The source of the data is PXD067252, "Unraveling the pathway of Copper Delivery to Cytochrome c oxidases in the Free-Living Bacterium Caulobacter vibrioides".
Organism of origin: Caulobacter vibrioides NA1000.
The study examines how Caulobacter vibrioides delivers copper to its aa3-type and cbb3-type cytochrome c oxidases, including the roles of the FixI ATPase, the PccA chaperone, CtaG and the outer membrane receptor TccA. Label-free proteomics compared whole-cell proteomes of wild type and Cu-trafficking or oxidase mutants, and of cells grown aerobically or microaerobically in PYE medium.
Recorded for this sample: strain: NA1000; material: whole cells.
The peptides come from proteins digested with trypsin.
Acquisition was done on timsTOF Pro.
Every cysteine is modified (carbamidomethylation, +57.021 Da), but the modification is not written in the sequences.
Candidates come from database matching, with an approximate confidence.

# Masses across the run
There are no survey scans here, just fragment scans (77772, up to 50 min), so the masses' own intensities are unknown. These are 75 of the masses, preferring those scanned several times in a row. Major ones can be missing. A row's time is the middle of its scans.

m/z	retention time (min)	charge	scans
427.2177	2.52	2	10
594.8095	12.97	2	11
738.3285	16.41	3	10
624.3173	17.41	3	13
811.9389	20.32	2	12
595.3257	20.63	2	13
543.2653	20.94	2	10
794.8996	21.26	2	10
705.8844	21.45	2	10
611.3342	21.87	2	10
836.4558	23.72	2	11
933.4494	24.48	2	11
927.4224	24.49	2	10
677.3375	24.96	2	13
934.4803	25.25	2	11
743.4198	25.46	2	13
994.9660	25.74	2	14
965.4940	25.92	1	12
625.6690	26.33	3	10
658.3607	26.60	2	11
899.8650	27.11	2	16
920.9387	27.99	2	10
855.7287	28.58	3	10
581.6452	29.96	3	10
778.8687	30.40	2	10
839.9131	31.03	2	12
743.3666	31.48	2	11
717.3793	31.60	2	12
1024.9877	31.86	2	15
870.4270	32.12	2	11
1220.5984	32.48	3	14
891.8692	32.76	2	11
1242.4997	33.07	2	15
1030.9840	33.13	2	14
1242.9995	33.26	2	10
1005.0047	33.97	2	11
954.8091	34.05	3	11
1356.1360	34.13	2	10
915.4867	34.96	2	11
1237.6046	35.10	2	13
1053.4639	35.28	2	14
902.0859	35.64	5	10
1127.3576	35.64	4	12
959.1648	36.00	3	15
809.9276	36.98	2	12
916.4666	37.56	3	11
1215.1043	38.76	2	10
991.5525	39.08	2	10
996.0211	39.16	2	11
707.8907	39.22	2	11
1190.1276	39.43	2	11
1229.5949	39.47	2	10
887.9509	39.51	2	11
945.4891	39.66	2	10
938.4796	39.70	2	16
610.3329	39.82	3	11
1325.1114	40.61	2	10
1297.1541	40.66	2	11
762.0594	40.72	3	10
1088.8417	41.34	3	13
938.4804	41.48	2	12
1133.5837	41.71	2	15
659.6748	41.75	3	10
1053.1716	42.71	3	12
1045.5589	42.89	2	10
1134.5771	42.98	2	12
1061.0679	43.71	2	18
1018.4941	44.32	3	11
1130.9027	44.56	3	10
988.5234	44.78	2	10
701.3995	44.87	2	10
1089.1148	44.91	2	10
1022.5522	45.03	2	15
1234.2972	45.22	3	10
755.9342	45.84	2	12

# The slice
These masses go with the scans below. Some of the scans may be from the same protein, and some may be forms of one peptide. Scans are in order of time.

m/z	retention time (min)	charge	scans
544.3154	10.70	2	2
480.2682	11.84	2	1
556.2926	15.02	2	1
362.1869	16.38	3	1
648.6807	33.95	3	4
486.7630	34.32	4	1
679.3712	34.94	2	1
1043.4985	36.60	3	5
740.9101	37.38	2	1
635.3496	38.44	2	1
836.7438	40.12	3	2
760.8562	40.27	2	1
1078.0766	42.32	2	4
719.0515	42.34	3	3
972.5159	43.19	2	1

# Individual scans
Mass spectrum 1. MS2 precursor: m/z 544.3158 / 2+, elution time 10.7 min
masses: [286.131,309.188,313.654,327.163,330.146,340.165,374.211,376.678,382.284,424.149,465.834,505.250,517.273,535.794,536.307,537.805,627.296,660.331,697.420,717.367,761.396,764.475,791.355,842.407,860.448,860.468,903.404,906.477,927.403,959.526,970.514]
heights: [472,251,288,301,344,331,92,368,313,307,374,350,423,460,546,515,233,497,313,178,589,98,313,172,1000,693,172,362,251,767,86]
Assigned peaks:
374.211,y3
660.331,y6
761.396,y7
860.468,y8
959.526,y9
535.794,precursor-NH3²⁺
Hits: {"KVVTQGTAQR": "confident"}

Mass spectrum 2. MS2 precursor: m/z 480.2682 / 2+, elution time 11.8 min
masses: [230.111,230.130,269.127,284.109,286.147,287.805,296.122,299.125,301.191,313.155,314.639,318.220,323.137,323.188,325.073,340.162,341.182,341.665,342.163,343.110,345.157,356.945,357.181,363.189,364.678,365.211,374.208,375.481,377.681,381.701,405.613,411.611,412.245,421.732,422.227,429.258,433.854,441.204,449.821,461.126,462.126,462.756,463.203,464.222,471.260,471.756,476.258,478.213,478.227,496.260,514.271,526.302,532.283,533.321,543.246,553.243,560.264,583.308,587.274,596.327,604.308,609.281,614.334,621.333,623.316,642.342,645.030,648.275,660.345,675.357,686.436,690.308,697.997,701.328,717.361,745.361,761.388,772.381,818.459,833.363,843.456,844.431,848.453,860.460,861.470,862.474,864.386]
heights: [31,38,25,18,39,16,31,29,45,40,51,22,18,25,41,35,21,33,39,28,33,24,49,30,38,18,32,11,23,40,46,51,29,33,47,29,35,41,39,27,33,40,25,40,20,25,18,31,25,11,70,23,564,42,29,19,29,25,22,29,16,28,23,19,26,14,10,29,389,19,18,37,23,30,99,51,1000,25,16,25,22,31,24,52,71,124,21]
Compared with scan 1, this peptide measures about 128.10 Da lighter. Recurring here: that scan's y3, y6, y7 and y8.
Assigned peaks:
374.208,y3
532.283,y5
660.345,y6
761.388,y7
860.460,y8
286.147,y2-NH3
357.181,y3-NH3
514.271,y5-H2O
642.342,y6-H2O
421.732,y8-H2O²⁺
422.227,y8-NH3²⁺
471.260,precursor-H2O²⁺
471.756,precursor-NH3²⁺
230.111,internal TQ
Hits: {"VVTQGTAQR": "confident"}

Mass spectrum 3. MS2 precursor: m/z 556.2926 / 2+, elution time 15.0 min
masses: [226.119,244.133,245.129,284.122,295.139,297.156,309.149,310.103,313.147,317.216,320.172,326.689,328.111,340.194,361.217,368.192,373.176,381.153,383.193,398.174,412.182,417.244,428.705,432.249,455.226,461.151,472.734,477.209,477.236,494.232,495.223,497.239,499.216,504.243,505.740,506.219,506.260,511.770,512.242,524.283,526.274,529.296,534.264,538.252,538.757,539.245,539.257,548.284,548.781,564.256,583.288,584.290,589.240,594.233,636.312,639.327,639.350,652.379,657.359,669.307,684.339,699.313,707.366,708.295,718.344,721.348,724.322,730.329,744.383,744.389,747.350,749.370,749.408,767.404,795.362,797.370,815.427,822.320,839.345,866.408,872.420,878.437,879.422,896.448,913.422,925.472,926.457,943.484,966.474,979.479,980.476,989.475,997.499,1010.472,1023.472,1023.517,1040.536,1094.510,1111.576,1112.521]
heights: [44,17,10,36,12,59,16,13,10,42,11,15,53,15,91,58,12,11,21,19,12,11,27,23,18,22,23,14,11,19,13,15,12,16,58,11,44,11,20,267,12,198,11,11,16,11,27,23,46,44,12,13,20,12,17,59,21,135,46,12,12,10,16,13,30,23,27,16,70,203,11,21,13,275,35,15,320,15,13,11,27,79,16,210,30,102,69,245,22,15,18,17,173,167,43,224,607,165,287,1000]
Assigned peaks:
317.216,y3
432.249,y4
529.296,y5
657.359,y6
744.389,y7
815.427,y8
943.484,y9
1040.536,y10
297.156,b3
368.192,b4
455.226,b5
583.288,b6
795.362,b8
866.408,b9
639.350,y6-H2O
320.172,y6-H2O²⁺
925.472,y9-H2O
926.457,y9-NH3
1023.517,y10-NH3
511.770,y10-H2O²⁺
1111.576,precursor
284.122,internal PDA
383.193,internal PDAV
412.182,internal QPDA
Hits: {"APQASQPDAVK": "confident"}
Likely interfering peptide: DTEDKYSVR (2+), giving y3 361.217, b4 461.151, y4 524.283, y5 652.379, y6 767.404, b7 839.345, y7 896.448, y8 997.499

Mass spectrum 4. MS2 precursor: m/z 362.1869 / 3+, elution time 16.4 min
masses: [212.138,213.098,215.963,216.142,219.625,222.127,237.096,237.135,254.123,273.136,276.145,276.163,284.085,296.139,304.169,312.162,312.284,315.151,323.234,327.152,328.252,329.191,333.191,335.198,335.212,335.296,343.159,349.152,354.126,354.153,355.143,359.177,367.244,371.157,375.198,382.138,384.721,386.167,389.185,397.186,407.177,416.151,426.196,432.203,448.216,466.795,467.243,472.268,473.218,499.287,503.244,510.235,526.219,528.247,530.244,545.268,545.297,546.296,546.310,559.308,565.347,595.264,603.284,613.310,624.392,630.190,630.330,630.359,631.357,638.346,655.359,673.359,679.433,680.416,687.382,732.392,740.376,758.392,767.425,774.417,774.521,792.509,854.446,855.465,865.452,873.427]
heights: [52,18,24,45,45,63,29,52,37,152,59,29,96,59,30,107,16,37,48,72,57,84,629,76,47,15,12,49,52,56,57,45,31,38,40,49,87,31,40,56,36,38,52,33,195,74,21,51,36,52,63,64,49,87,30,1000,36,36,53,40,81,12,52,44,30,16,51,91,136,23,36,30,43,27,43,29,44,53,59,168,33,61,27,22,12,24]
Assigned peaks:
276.163,y2
333.191,y3
448.216,y4
545.268,y5
273.136,y5²⁺
673.359,y6
774.417,y7
528.247,y5-NH3
655.359,y6-H2O
371.157,internal PDGT
Hits: {"YFTKPDGTR": "confident"}
Likely interfering peptide: PMSHAALEAR (3+), giving y3 375.198, b6 595.264, y6 630.359, y8 854.446

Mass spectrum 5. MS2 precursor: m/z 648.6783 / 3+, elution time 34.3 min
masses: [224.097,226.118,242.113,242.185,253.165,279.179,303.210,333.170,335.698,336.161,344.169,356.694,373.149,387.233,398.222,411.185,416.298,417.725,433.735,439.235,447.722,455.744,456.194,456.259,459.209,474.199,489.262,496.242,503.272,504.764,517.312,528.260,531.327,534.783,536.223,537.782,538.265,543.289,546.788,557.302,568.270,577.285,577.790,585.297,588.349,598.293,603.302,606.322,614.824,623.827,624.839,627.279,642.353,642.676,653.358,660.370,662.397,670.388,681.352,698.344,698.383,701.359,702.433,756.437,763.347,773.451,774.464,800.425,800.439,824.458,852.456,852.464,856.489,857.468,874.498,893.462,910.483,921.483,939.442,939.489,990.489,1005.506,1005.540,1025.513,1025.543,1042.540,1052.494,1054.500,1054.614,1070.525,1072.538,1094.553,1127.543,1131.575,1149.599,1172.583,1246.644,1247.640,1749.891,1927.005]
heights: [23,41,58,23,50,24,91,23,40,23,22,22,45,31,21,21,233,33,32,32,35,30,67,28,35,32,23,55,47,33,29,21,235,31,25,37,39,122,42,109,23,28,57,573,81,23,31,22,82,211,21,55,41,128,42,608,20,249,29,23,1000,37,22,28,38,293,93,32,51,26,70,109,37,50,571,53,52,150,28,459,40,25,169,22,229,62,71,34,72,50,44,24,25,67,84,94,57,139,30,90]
Assigned peaks:
303.210,y2
416.298,y3
531.327,y4
660.370,y5
773.451,y6
387.233,y6²⁺
874.498,y7
1005.540,y8
503.272,y8²⁺
546.788,y9²⁺
1149.599,y10
1246.644,y11
623.827,y11²⁺
456.259,b4
585.297,b5
698.383,b6
398.222,b7²⁺
852.456,b8
939.489,b9
1070.525,b10
642.353,y5-H2O
756.437,y6-NH3
856.489,y7-H2O
857.468,y7-NH3
537.782,y9-H2O²⁺
1131.575,y10-H2O
614.824,y11-H2O²⁺
253.165,b2-NH3
439.235,b4-NH3
568.270,b5-NH3
681.352,b6-NH3
417.725,b8-H2O²⁺
921.483,b9-H2O
577.285,b11-H2O²⁺
698.344,b13-H2O²⁺
557.302,a5
670.388,a6
824.458,a8
1042.540,a10
642.676,precursor-H2O³⁺
242.113,internal PGS
242.185,internal LK
459.209,internal TLED
474.199,internal PGSMT
Hits: {"LREGELPGSMTLEDLKR": "confident"}

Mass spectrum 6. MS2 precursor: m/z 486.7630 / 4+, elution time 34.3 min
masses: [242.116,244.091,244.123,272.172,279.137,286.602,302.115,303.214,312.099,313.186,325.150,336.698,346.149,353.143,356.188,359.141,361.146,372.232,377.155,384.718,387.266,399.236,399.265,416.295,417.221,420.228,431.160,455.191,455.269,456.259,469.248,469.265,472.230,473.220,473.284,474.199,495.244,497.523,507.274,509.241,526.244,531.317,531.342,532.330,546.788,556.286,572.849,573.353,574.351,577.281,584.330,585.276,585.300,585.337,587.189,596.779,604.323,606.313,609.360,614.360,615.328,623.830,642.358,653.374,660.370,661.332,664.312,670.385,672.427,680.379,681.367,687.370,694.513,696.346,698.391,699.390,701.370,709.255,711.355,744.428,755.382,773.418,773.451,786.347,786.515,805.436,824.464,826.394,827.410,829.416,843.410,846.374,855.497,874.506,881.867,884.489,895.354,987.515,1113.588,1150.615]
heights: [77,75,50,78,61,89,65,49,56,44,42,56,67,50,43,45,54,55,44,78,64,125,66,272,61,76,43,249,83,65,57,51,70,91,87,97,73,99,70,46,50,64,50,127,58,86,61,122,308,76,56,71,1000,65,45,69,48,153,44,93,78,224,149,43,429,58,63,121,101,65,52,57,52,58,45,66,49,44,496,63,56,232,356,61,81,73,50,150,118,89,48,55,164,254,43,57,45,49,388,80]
Same neutral mass as scan 5, in a different charge state and at about the same time. The peaks in common include scan 5's y2, y3, y4, y5, y6, y7, y9²⁺ and y11²⁺.
Assigned peaks:
303.214,y2
416.295,y3
531.317,y4
660.370,y5
773.451,y6
874.506,y7
546.788,y9²⁺
623.830,y11²⁺
680.379,y12²⁺
399.236,b3
456.259,b4
585.300,b5
698.391,b6
399.265,y3-NH3
642.358,y5-H2O
987.515,y8-H2O
829.416,y15-NH3²⁺
681.367,b6-NH3
577.281,b11-H2O²⁺
670.385,a6
242.116,internal PGS
474.199,internal PGSMT
Hits: {"LREGELPGSMTLEDLKR": "confident"}

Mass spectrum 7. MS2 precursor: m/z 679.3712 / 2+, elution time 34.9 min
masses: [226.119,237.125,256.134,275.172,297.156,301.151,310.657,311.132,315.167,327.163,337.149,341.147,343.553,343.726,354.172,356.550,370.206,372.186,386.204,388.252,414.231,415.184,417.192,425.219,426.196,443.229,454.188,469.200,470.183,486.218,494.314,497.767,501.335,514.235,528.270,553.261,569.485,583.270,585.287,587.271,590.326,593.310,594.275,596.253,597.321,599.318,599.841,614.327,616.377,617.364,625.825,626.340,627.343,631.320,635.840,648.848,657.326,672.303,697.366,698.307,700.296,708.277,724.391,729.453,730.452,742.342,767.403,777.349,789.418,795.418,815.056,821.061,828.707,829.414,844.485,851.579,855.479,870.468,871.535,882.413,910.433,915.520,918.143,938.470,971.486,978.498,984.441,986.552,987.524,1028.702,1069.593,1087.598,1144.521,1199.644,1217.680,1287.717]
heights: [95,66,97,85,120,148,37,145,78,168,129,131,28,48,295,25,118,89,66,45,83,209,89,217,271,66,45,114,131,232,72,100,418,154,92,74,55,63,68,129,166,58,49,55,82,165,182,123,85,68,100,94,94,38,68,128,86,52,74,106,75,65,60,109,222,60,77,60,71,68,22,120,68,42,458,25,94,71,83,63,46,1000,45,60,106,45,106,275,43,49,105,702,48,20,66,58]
Assigned peaks:
275.172,y3
388.252,y4
501.335,y5
616.377,y6
729.453,y7
844.485,y8
915.520,y9
986.552,y10
1087.598,y11
372.186,b4
443.229,b5
414.231,y8-NH3²⁺
1069.593,y11-H2O
599.318,y12-H2O²⁺
354.172,b4-H2O
425.219,b5-H2O
426.196,b5-NH3
301.151,internal AQT
415.184,internal ADLD
Hits: {"AAQTAADLDLIGAK": "confident"}

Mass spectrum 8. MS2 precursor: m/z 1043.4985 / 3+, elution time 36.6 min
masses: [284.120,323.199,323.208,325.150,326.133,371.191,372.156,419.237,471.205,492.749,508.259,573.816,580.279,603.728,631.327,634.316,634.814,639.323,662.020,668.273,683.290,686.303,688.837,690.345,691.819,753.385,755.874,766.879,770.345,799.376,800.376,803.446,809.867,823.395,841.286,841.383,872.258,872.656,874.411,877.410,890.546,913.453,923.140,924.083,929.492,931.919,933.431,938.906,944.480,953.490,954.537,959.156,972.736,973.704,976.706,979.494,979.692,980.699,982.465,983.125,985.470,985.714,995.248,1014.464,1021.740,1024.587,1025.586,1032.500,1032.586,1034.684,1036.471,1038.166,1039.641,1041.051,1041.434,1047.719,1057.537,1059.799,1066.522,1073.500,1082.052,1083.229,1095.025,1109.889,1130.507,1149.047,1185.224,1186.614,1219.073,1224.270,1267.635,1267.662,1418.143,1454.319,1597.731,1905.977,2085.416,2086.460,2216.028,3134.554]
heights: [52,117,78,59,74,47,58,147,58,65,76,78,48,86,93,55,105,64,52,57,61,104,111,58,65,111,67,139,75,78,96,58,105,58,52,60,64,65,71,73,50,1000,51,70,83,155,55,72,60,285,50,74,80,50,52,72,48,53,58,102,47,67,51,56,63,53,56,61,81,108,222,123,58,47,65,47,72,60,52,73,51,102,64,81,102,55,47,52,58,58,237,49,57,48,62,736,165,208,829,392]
Assigned peaks:
419.237,y3
631.327,y5
913.453,y8
492.749,y9²⁺
1267.635,y11
634.316,y11²⁺
691.819,y12²⁺
1597.731,y14
799.376,y14²⁺
877.410,y16²⁺
944.480,b10
508.259,b11²⁺
2216.028,b23
323.208,internal PPK
Hits: {"SPGEPPKPGPASASDGVSQDPWAPQGPDPFR": "fairly confident"}

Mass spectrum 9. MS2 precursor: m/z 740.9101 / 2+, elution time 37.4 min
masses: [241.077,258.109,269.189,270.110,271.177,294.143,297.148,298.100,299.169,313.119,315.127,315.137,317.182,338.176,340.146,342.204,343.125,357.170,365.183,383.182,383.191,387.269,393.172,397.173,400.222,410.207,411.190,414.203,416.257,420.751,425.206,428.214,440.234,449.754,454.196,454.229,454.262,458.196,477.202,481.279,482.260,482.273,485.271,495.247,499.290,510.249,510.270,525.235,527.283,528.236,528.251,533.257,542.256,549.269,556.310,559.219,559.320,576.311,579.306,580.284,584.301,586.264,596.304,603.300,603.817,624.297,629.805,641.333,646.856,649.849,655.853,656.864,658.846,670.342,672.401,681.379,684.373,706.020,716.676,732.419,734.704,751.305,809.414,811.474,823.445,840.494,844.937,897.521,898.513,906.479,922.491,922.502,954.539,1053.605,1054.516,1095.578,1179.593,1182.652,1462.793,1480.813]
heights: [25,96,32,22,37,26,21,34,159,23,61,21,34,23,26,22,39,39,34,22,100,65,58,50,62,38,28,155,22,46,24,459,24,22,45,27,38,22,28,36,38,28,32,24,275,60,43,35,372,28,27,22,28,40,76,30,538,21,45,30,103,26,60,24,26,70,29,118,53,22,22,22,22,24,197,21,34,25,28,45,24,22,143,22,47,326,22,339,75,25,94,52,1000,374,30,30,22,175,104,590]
Assigned peaks:
387.269,y3
559.320,y5
672.401,y6
840.494,y8
420.751,y8²⁺
897.521,y9
954.539,y10
1053.605,y11
1182.652,y12
655.853,y13²⁺
684.373,y14²⁺
299.169,b3
428.214,b4
527.283,b5
584.301,b6
641.333,b7
809.414,b9
922.502,b10
485.271,y4-NH3
646.856,y13-H2O²⁺
410.207,b4-H2O
411.190,b4-NH3
510.249,b5-NH3
624.297,b7-NH3
271.177,a3
400.222,a4
499.290,a5
556.310,a6
1480.813,precursor
258.109,internal QE
315.127,internal GQE
454.229,internal PAIGD
Hits: {"LGQEVGGPAIGDLVR": "confident"}

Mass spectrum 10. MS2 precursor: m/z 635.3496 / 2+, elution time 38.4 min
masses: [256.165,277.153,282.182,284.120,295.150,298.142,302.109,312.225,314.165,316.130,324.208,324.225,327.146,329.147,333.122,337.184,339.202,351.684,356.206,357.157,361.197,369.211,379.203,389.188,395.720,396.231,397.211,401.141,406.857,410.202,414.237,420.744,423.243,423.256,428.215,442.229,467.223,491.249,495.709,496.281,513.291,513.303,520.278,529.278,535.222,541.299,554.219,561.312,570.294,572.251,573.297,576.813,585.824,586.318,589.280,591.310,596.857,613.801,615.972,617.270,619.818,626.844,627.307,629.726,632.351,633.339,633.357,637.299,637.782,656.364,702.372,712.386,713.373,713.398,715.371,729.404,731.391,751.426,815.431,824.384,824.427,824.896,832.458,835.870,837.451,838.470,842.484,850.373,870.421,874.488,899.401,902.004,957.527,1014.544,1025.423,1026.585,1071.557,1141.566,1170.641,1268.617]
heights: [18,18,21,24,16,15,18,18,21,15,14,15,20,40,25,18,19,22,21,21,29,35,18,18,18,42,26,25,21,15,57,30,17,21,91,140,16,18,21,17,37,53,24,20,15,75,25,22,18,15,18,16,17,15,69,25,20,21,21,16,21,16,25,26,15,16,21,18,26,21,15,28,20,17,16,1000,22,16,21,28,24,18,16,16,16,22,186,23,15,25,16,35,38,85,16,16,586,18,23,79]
Assigned peaks:
361.197,y2
561.312,y4
632.351,y5
729.404,y6
842.484,y7
957.527,y8
1014.544,y9
1071.557,y10
1170.641,y11
585.824,y11²⁺
256.165,b3
428.215,b5
541.299,b6
712.386,y6-NH3
356.206,y6-H2O²⁺
576.813,y11-H2O²⁺
410.202,b5-H2O
513.303,a6
626.844,precursor-NH3²⁺
282.182,internal IPA
329.147,internal VGGD
369.211,internal IPAS
397.211,internal DIPA
Hits: {"VVGGDIPASIWR": "confident"}

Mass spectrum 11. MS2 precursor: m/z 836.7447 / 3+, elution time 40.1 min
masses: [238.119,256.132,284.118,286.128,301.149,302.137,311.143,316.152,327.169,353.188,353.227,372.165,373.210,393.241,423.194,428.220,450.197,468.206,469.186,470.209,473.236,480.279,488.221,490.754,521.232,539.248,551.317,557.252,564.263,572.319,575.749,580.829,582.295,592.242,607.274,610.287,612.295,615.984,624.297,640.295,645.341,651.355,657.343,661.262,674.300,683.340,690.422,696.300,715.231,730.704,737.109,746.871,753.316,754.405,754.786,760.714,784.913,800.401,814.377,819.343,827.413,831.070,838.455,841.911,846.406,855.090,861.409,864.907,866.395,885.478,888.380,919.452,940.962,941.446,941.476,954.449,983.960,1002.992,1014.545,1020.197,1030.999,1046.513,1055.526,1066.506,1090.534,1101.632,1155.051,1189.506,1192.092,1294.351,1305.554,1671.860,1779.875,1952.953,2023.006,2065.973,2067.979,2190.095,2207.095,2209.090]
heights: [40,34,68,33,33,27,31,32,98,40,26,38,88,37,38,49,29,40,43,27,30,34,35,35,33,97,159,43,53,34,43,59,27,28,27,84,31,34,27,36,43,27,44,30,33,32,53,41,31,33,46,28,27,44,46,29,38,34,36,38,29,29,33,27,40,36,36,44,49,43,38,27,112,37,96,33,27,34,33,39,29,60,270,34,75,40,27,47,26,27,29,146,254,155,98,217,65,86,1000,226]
Assigned peaks:
480.279,y4
690.422,y6
1101.632,y10
551.317,y10²⁺
645.341,y12²⁺
841.911,y15²⁺
1779.875,y16
940.962,y17²⁺
2023.006,y19
1055.526,y20²⁺
2207.095,y21
302.137,b3
557.252,b6
1002.992,y19-H2O²⁺
1046.513,y20-H2O²⁺
2190.095,y21-NH3
468.206,b5-H2O
539.248,b6-H2O
610.287,b7-H2O
831.070,precursor-NH3³⁺
Hits: {"ETAPSAATPDMFMGPEGKPLSFVK": "fairly confident"}

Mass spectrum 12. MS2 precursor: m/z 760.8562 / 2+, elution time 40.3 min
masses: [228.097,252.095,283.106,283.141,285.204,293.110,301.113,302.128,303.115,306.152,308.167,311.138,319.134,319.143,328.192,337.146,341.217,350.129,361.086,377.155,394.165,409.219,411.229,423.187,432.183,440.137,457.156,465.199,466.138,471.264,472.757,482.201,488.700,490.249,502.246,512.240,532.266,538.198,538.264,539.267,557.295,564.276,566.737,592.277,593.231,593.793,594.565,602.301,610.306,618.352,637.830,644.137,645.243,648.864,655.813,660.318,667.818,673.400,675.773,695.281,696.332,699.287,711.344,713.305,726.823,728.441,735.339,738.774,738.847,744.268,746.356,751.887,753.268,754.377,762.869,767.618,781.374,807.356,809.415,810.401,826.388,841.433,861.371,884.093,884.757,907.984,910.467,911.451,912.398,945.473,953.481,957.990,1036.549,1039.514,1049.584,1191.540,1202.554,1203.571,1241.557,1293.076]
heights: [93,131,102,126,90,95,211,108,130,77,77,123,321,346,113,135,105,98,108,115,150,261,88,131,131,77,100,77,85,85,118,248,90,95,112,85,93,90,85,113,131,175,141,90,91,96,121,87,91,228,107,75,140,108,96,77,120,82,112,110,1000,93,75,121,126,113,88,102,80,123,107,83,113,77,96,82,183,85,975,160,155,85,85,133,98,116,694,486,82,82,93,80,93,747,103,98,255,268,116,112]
Assigned peaks:
409.219,y3
538.264,y4
696.332,y6
809.415,y7
910.467,y8
1039.514,y9
1202.554,y10
319.143,b3
482.201,b4
912.398,b8
592.277,y5-NH3
593.231,b5-H2O
695.281,b6-NH3
807.356,b7-H2O
1241.557,b11-H2O
Hits: {"NGFYETLSAEFSR": "confident"}

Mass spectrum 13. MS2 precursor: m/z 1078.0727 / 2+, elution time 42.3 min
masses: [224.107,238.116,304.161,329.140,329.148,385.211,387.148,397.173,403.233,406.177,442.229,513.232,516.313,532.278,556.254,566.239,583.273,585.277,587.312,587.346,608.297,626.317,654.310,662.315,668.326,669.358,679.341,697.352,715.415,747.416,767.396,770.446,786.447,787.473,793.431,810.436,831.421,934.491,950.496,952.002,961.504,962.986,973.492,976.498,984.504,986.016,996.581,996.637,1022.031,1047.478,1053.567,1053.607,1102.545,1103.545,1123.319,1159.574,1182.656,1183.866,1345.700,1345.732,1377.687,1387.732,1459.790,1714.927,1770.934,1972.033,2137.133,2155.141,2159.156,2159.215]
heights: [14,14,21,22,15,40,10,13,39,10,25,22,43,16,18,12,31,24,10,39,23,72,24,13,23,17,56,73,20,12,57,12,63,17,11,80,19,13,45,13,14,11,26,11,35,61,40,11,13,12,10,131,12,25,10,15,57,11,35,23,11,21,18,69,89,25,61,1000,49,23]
Assigned peaks:
304.161,y2
403.233,y3
516.313,y4
587.346,y5
715.415,y6
786.447,y7
996.581,y9
1053.607,y10
1182.656,y11
1345.700,y12
1770.934,y17
950.496,y18²⁺
986.016,y19²⁺
385.211,b4
442.229,b5
626.317,b7
697.352,b8
810.436,b9
973.492,b10
1102.545,b11
1159.574,b12
608.297,b7-H2O
679.341,b8-H2O
669.358,a8
2155.141,precursor
329.148,internal AAEG
532.278,internal PSALY
Hits: {"IAAEGPSALYEGPIAQAIVER": "confident"}

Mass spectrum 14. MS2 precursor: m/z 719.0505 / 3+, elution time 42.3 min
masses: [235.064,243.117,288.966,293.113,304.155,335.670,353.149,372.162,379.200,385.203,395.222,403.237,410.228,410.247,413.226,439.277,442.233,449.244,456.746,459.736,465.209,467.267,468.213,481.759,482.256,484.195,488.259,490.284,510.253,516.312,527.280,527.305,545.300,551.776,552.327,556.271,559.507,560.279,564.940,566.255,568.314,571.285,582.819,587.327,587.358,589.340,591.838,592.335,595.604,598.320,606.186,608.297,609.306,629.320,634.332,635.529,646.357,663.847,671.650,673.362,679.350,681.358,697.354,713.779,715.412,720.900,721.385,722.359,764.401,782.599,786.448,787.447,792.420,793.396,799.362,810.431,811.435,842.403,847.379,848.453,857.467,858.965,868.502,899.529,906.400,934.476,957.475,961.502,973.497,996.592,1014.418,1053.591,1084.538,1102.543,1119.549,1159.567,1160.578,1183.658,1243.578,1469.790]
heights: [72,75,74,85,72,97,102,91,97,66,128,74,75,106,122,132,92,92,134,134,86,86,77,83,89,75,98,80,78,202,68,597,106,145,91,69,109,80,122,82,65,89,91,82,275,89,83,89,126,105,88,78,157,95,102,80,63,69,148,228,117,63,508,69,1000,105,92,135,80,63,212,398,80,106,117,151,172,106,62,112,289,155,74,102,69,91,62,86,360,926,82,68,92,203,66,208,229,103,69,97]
The same neutral mass as scan 13, at another charge and at about the same time. The peaks in common include scan 13's b12, y3, y4, y5, y6, y7, y9 and y10.
Assigned peaks:
403.237,y3
516.312,y4
587.358,y5
715.412,y6
786.448,y7
899.529,y8
996.592,y9
1053.591,y10
527.305,y10²⁺
591.838,y11²⁺
673.362,y12²⁺
857.467,y16²⁺
681.358,y20³⁺
385.203,b4
442.233,b5
697.354,b8
810.431,b9
973.497,b10
1102.543,b11
1159.567,b12
490.284,y9-NH3²⁺
582.819,y11-H2O²⁺
720.900,y13-H2O²⁺
721.385,y13-NH3²⁺
848.453,y16-H2O²⁺
608.297,b7-H2O
679.350,b8-H2O
792.420,b9-H2O
1084.538,b11-H2O
293.113,internal YE
592.335,y11²⁺ isotope
1160.578,b12 isotope
Hits: {"IAAEGPSALYEGPIAQAIVER": "confident"}

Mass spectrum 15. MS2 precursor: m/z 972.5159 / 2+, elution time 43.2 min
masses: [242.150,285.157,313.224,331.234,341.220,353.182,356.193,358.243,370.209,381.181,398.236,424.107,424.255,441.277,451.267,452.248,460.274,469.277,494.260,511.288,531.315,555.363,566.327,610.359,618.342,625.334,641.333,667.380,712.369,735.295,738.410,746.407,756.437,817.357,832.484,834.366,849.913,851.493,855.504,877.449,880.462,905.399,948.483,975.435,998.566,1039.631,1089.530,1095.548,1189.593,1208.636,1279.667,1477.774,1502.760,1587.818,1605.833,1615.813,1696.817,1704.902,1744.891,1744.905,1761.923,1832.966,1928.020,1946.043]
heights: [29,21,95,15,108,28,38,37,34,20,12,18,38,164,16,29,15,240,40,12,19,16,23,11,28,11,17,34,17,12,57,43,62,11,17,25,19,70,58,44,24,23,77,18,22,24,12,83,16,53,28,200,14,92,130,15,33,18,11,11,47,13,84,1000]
Assigned peaks:
555.363,y5
756.437,y8
855.504,y9
1039.631,y11
735.295,b7
834.366,b8
905.399,b9
1089.530,b11
1502.760,b16
Hits: {"YLNDGGDVAAIVGGSIPLGR": "fairly confident"}

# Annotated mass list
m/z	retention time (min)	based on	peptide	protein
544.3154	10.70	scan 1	KVVTQGTAQR	pbpC
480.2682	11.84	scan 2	VVTQGTAQR	pbpC
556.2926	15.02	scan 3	APQASQPDAVK	Glutathione hydrolase proenzyme (A0A0H3C5S0)
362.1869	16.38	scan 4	YFTKPDGTR	Glutathione hydrolase proenzyme (A0A0H3C5S0)
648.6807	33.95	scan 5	LREGELPGSMTLEDLKR	Glutathione hydrolase proenzyme (A0A0H3C5S0)
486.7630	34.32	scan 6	LREGELPGSMTLEDLKR	Glutathione hydrolase proenzyme (A0A0H3C5S0)
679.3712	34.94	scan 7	AAQTAADLDLIGAK	Cobalt-zinc-cadmium resistance protein czcC (A0A0H3CAK6)
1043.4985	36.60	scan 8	SPGEPPKPGPASASDGVSQDPWAPQGPDPFR	pbpC
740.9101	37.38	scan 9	LGQEVGGPAIGDLVR	pbpC
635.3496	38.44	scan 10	VVGGDIPASIWR	pbpC
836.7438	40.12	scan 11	ETAPSAATPDMFMGPEGKPLSFVK	Glutathione hydrolase proenzyme (A0A0H3C5S0)
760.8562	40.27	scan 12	NGFYETLSAEFSR	pbpC
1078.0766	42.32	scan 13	IAAEGPSALYEGPIAQAIVER	Glutathione hydrolase proenzyme (A0A0H3C5S0)
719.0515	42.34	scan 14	IAAEGPSALYEGPIAQAIVER	Glutathione hydrolase proenzyme (A0A0H3C5S0)
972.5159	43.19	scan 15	YLNDGGDVAAIVGGSIPLGR	Cobalt-zinc-cadmium resistance protein czcC (A0A0H3CAK6)

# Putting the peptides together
- Scans 1, 2, 8, 9, 10 and 12: 6 peptides of Multimodular transpeptidase-transglycosylase PbpC (pbpC, A0A0H3CES2). These scans cover residues 16-46, 500-514, 598-607, 653-664 and 696-708 of its 733 residues.
- Scans 3, 4, 5, 6, 11, 13 and 14: 5 peptides of Glutathione hydrolase proenzyme (CCNA_00565, A0A0H3C5S0). These scans cover residues 113-136, 195-214 and 233-270 of its 580 residues.
- Scans 7 and 15: 2 peptides of Cobalt-zinc-cadmium resistance protein czcC (CCNA_02471, A0A0H3CAK6). These scans cover residues 277-296 and 309-322 of its 421 residues.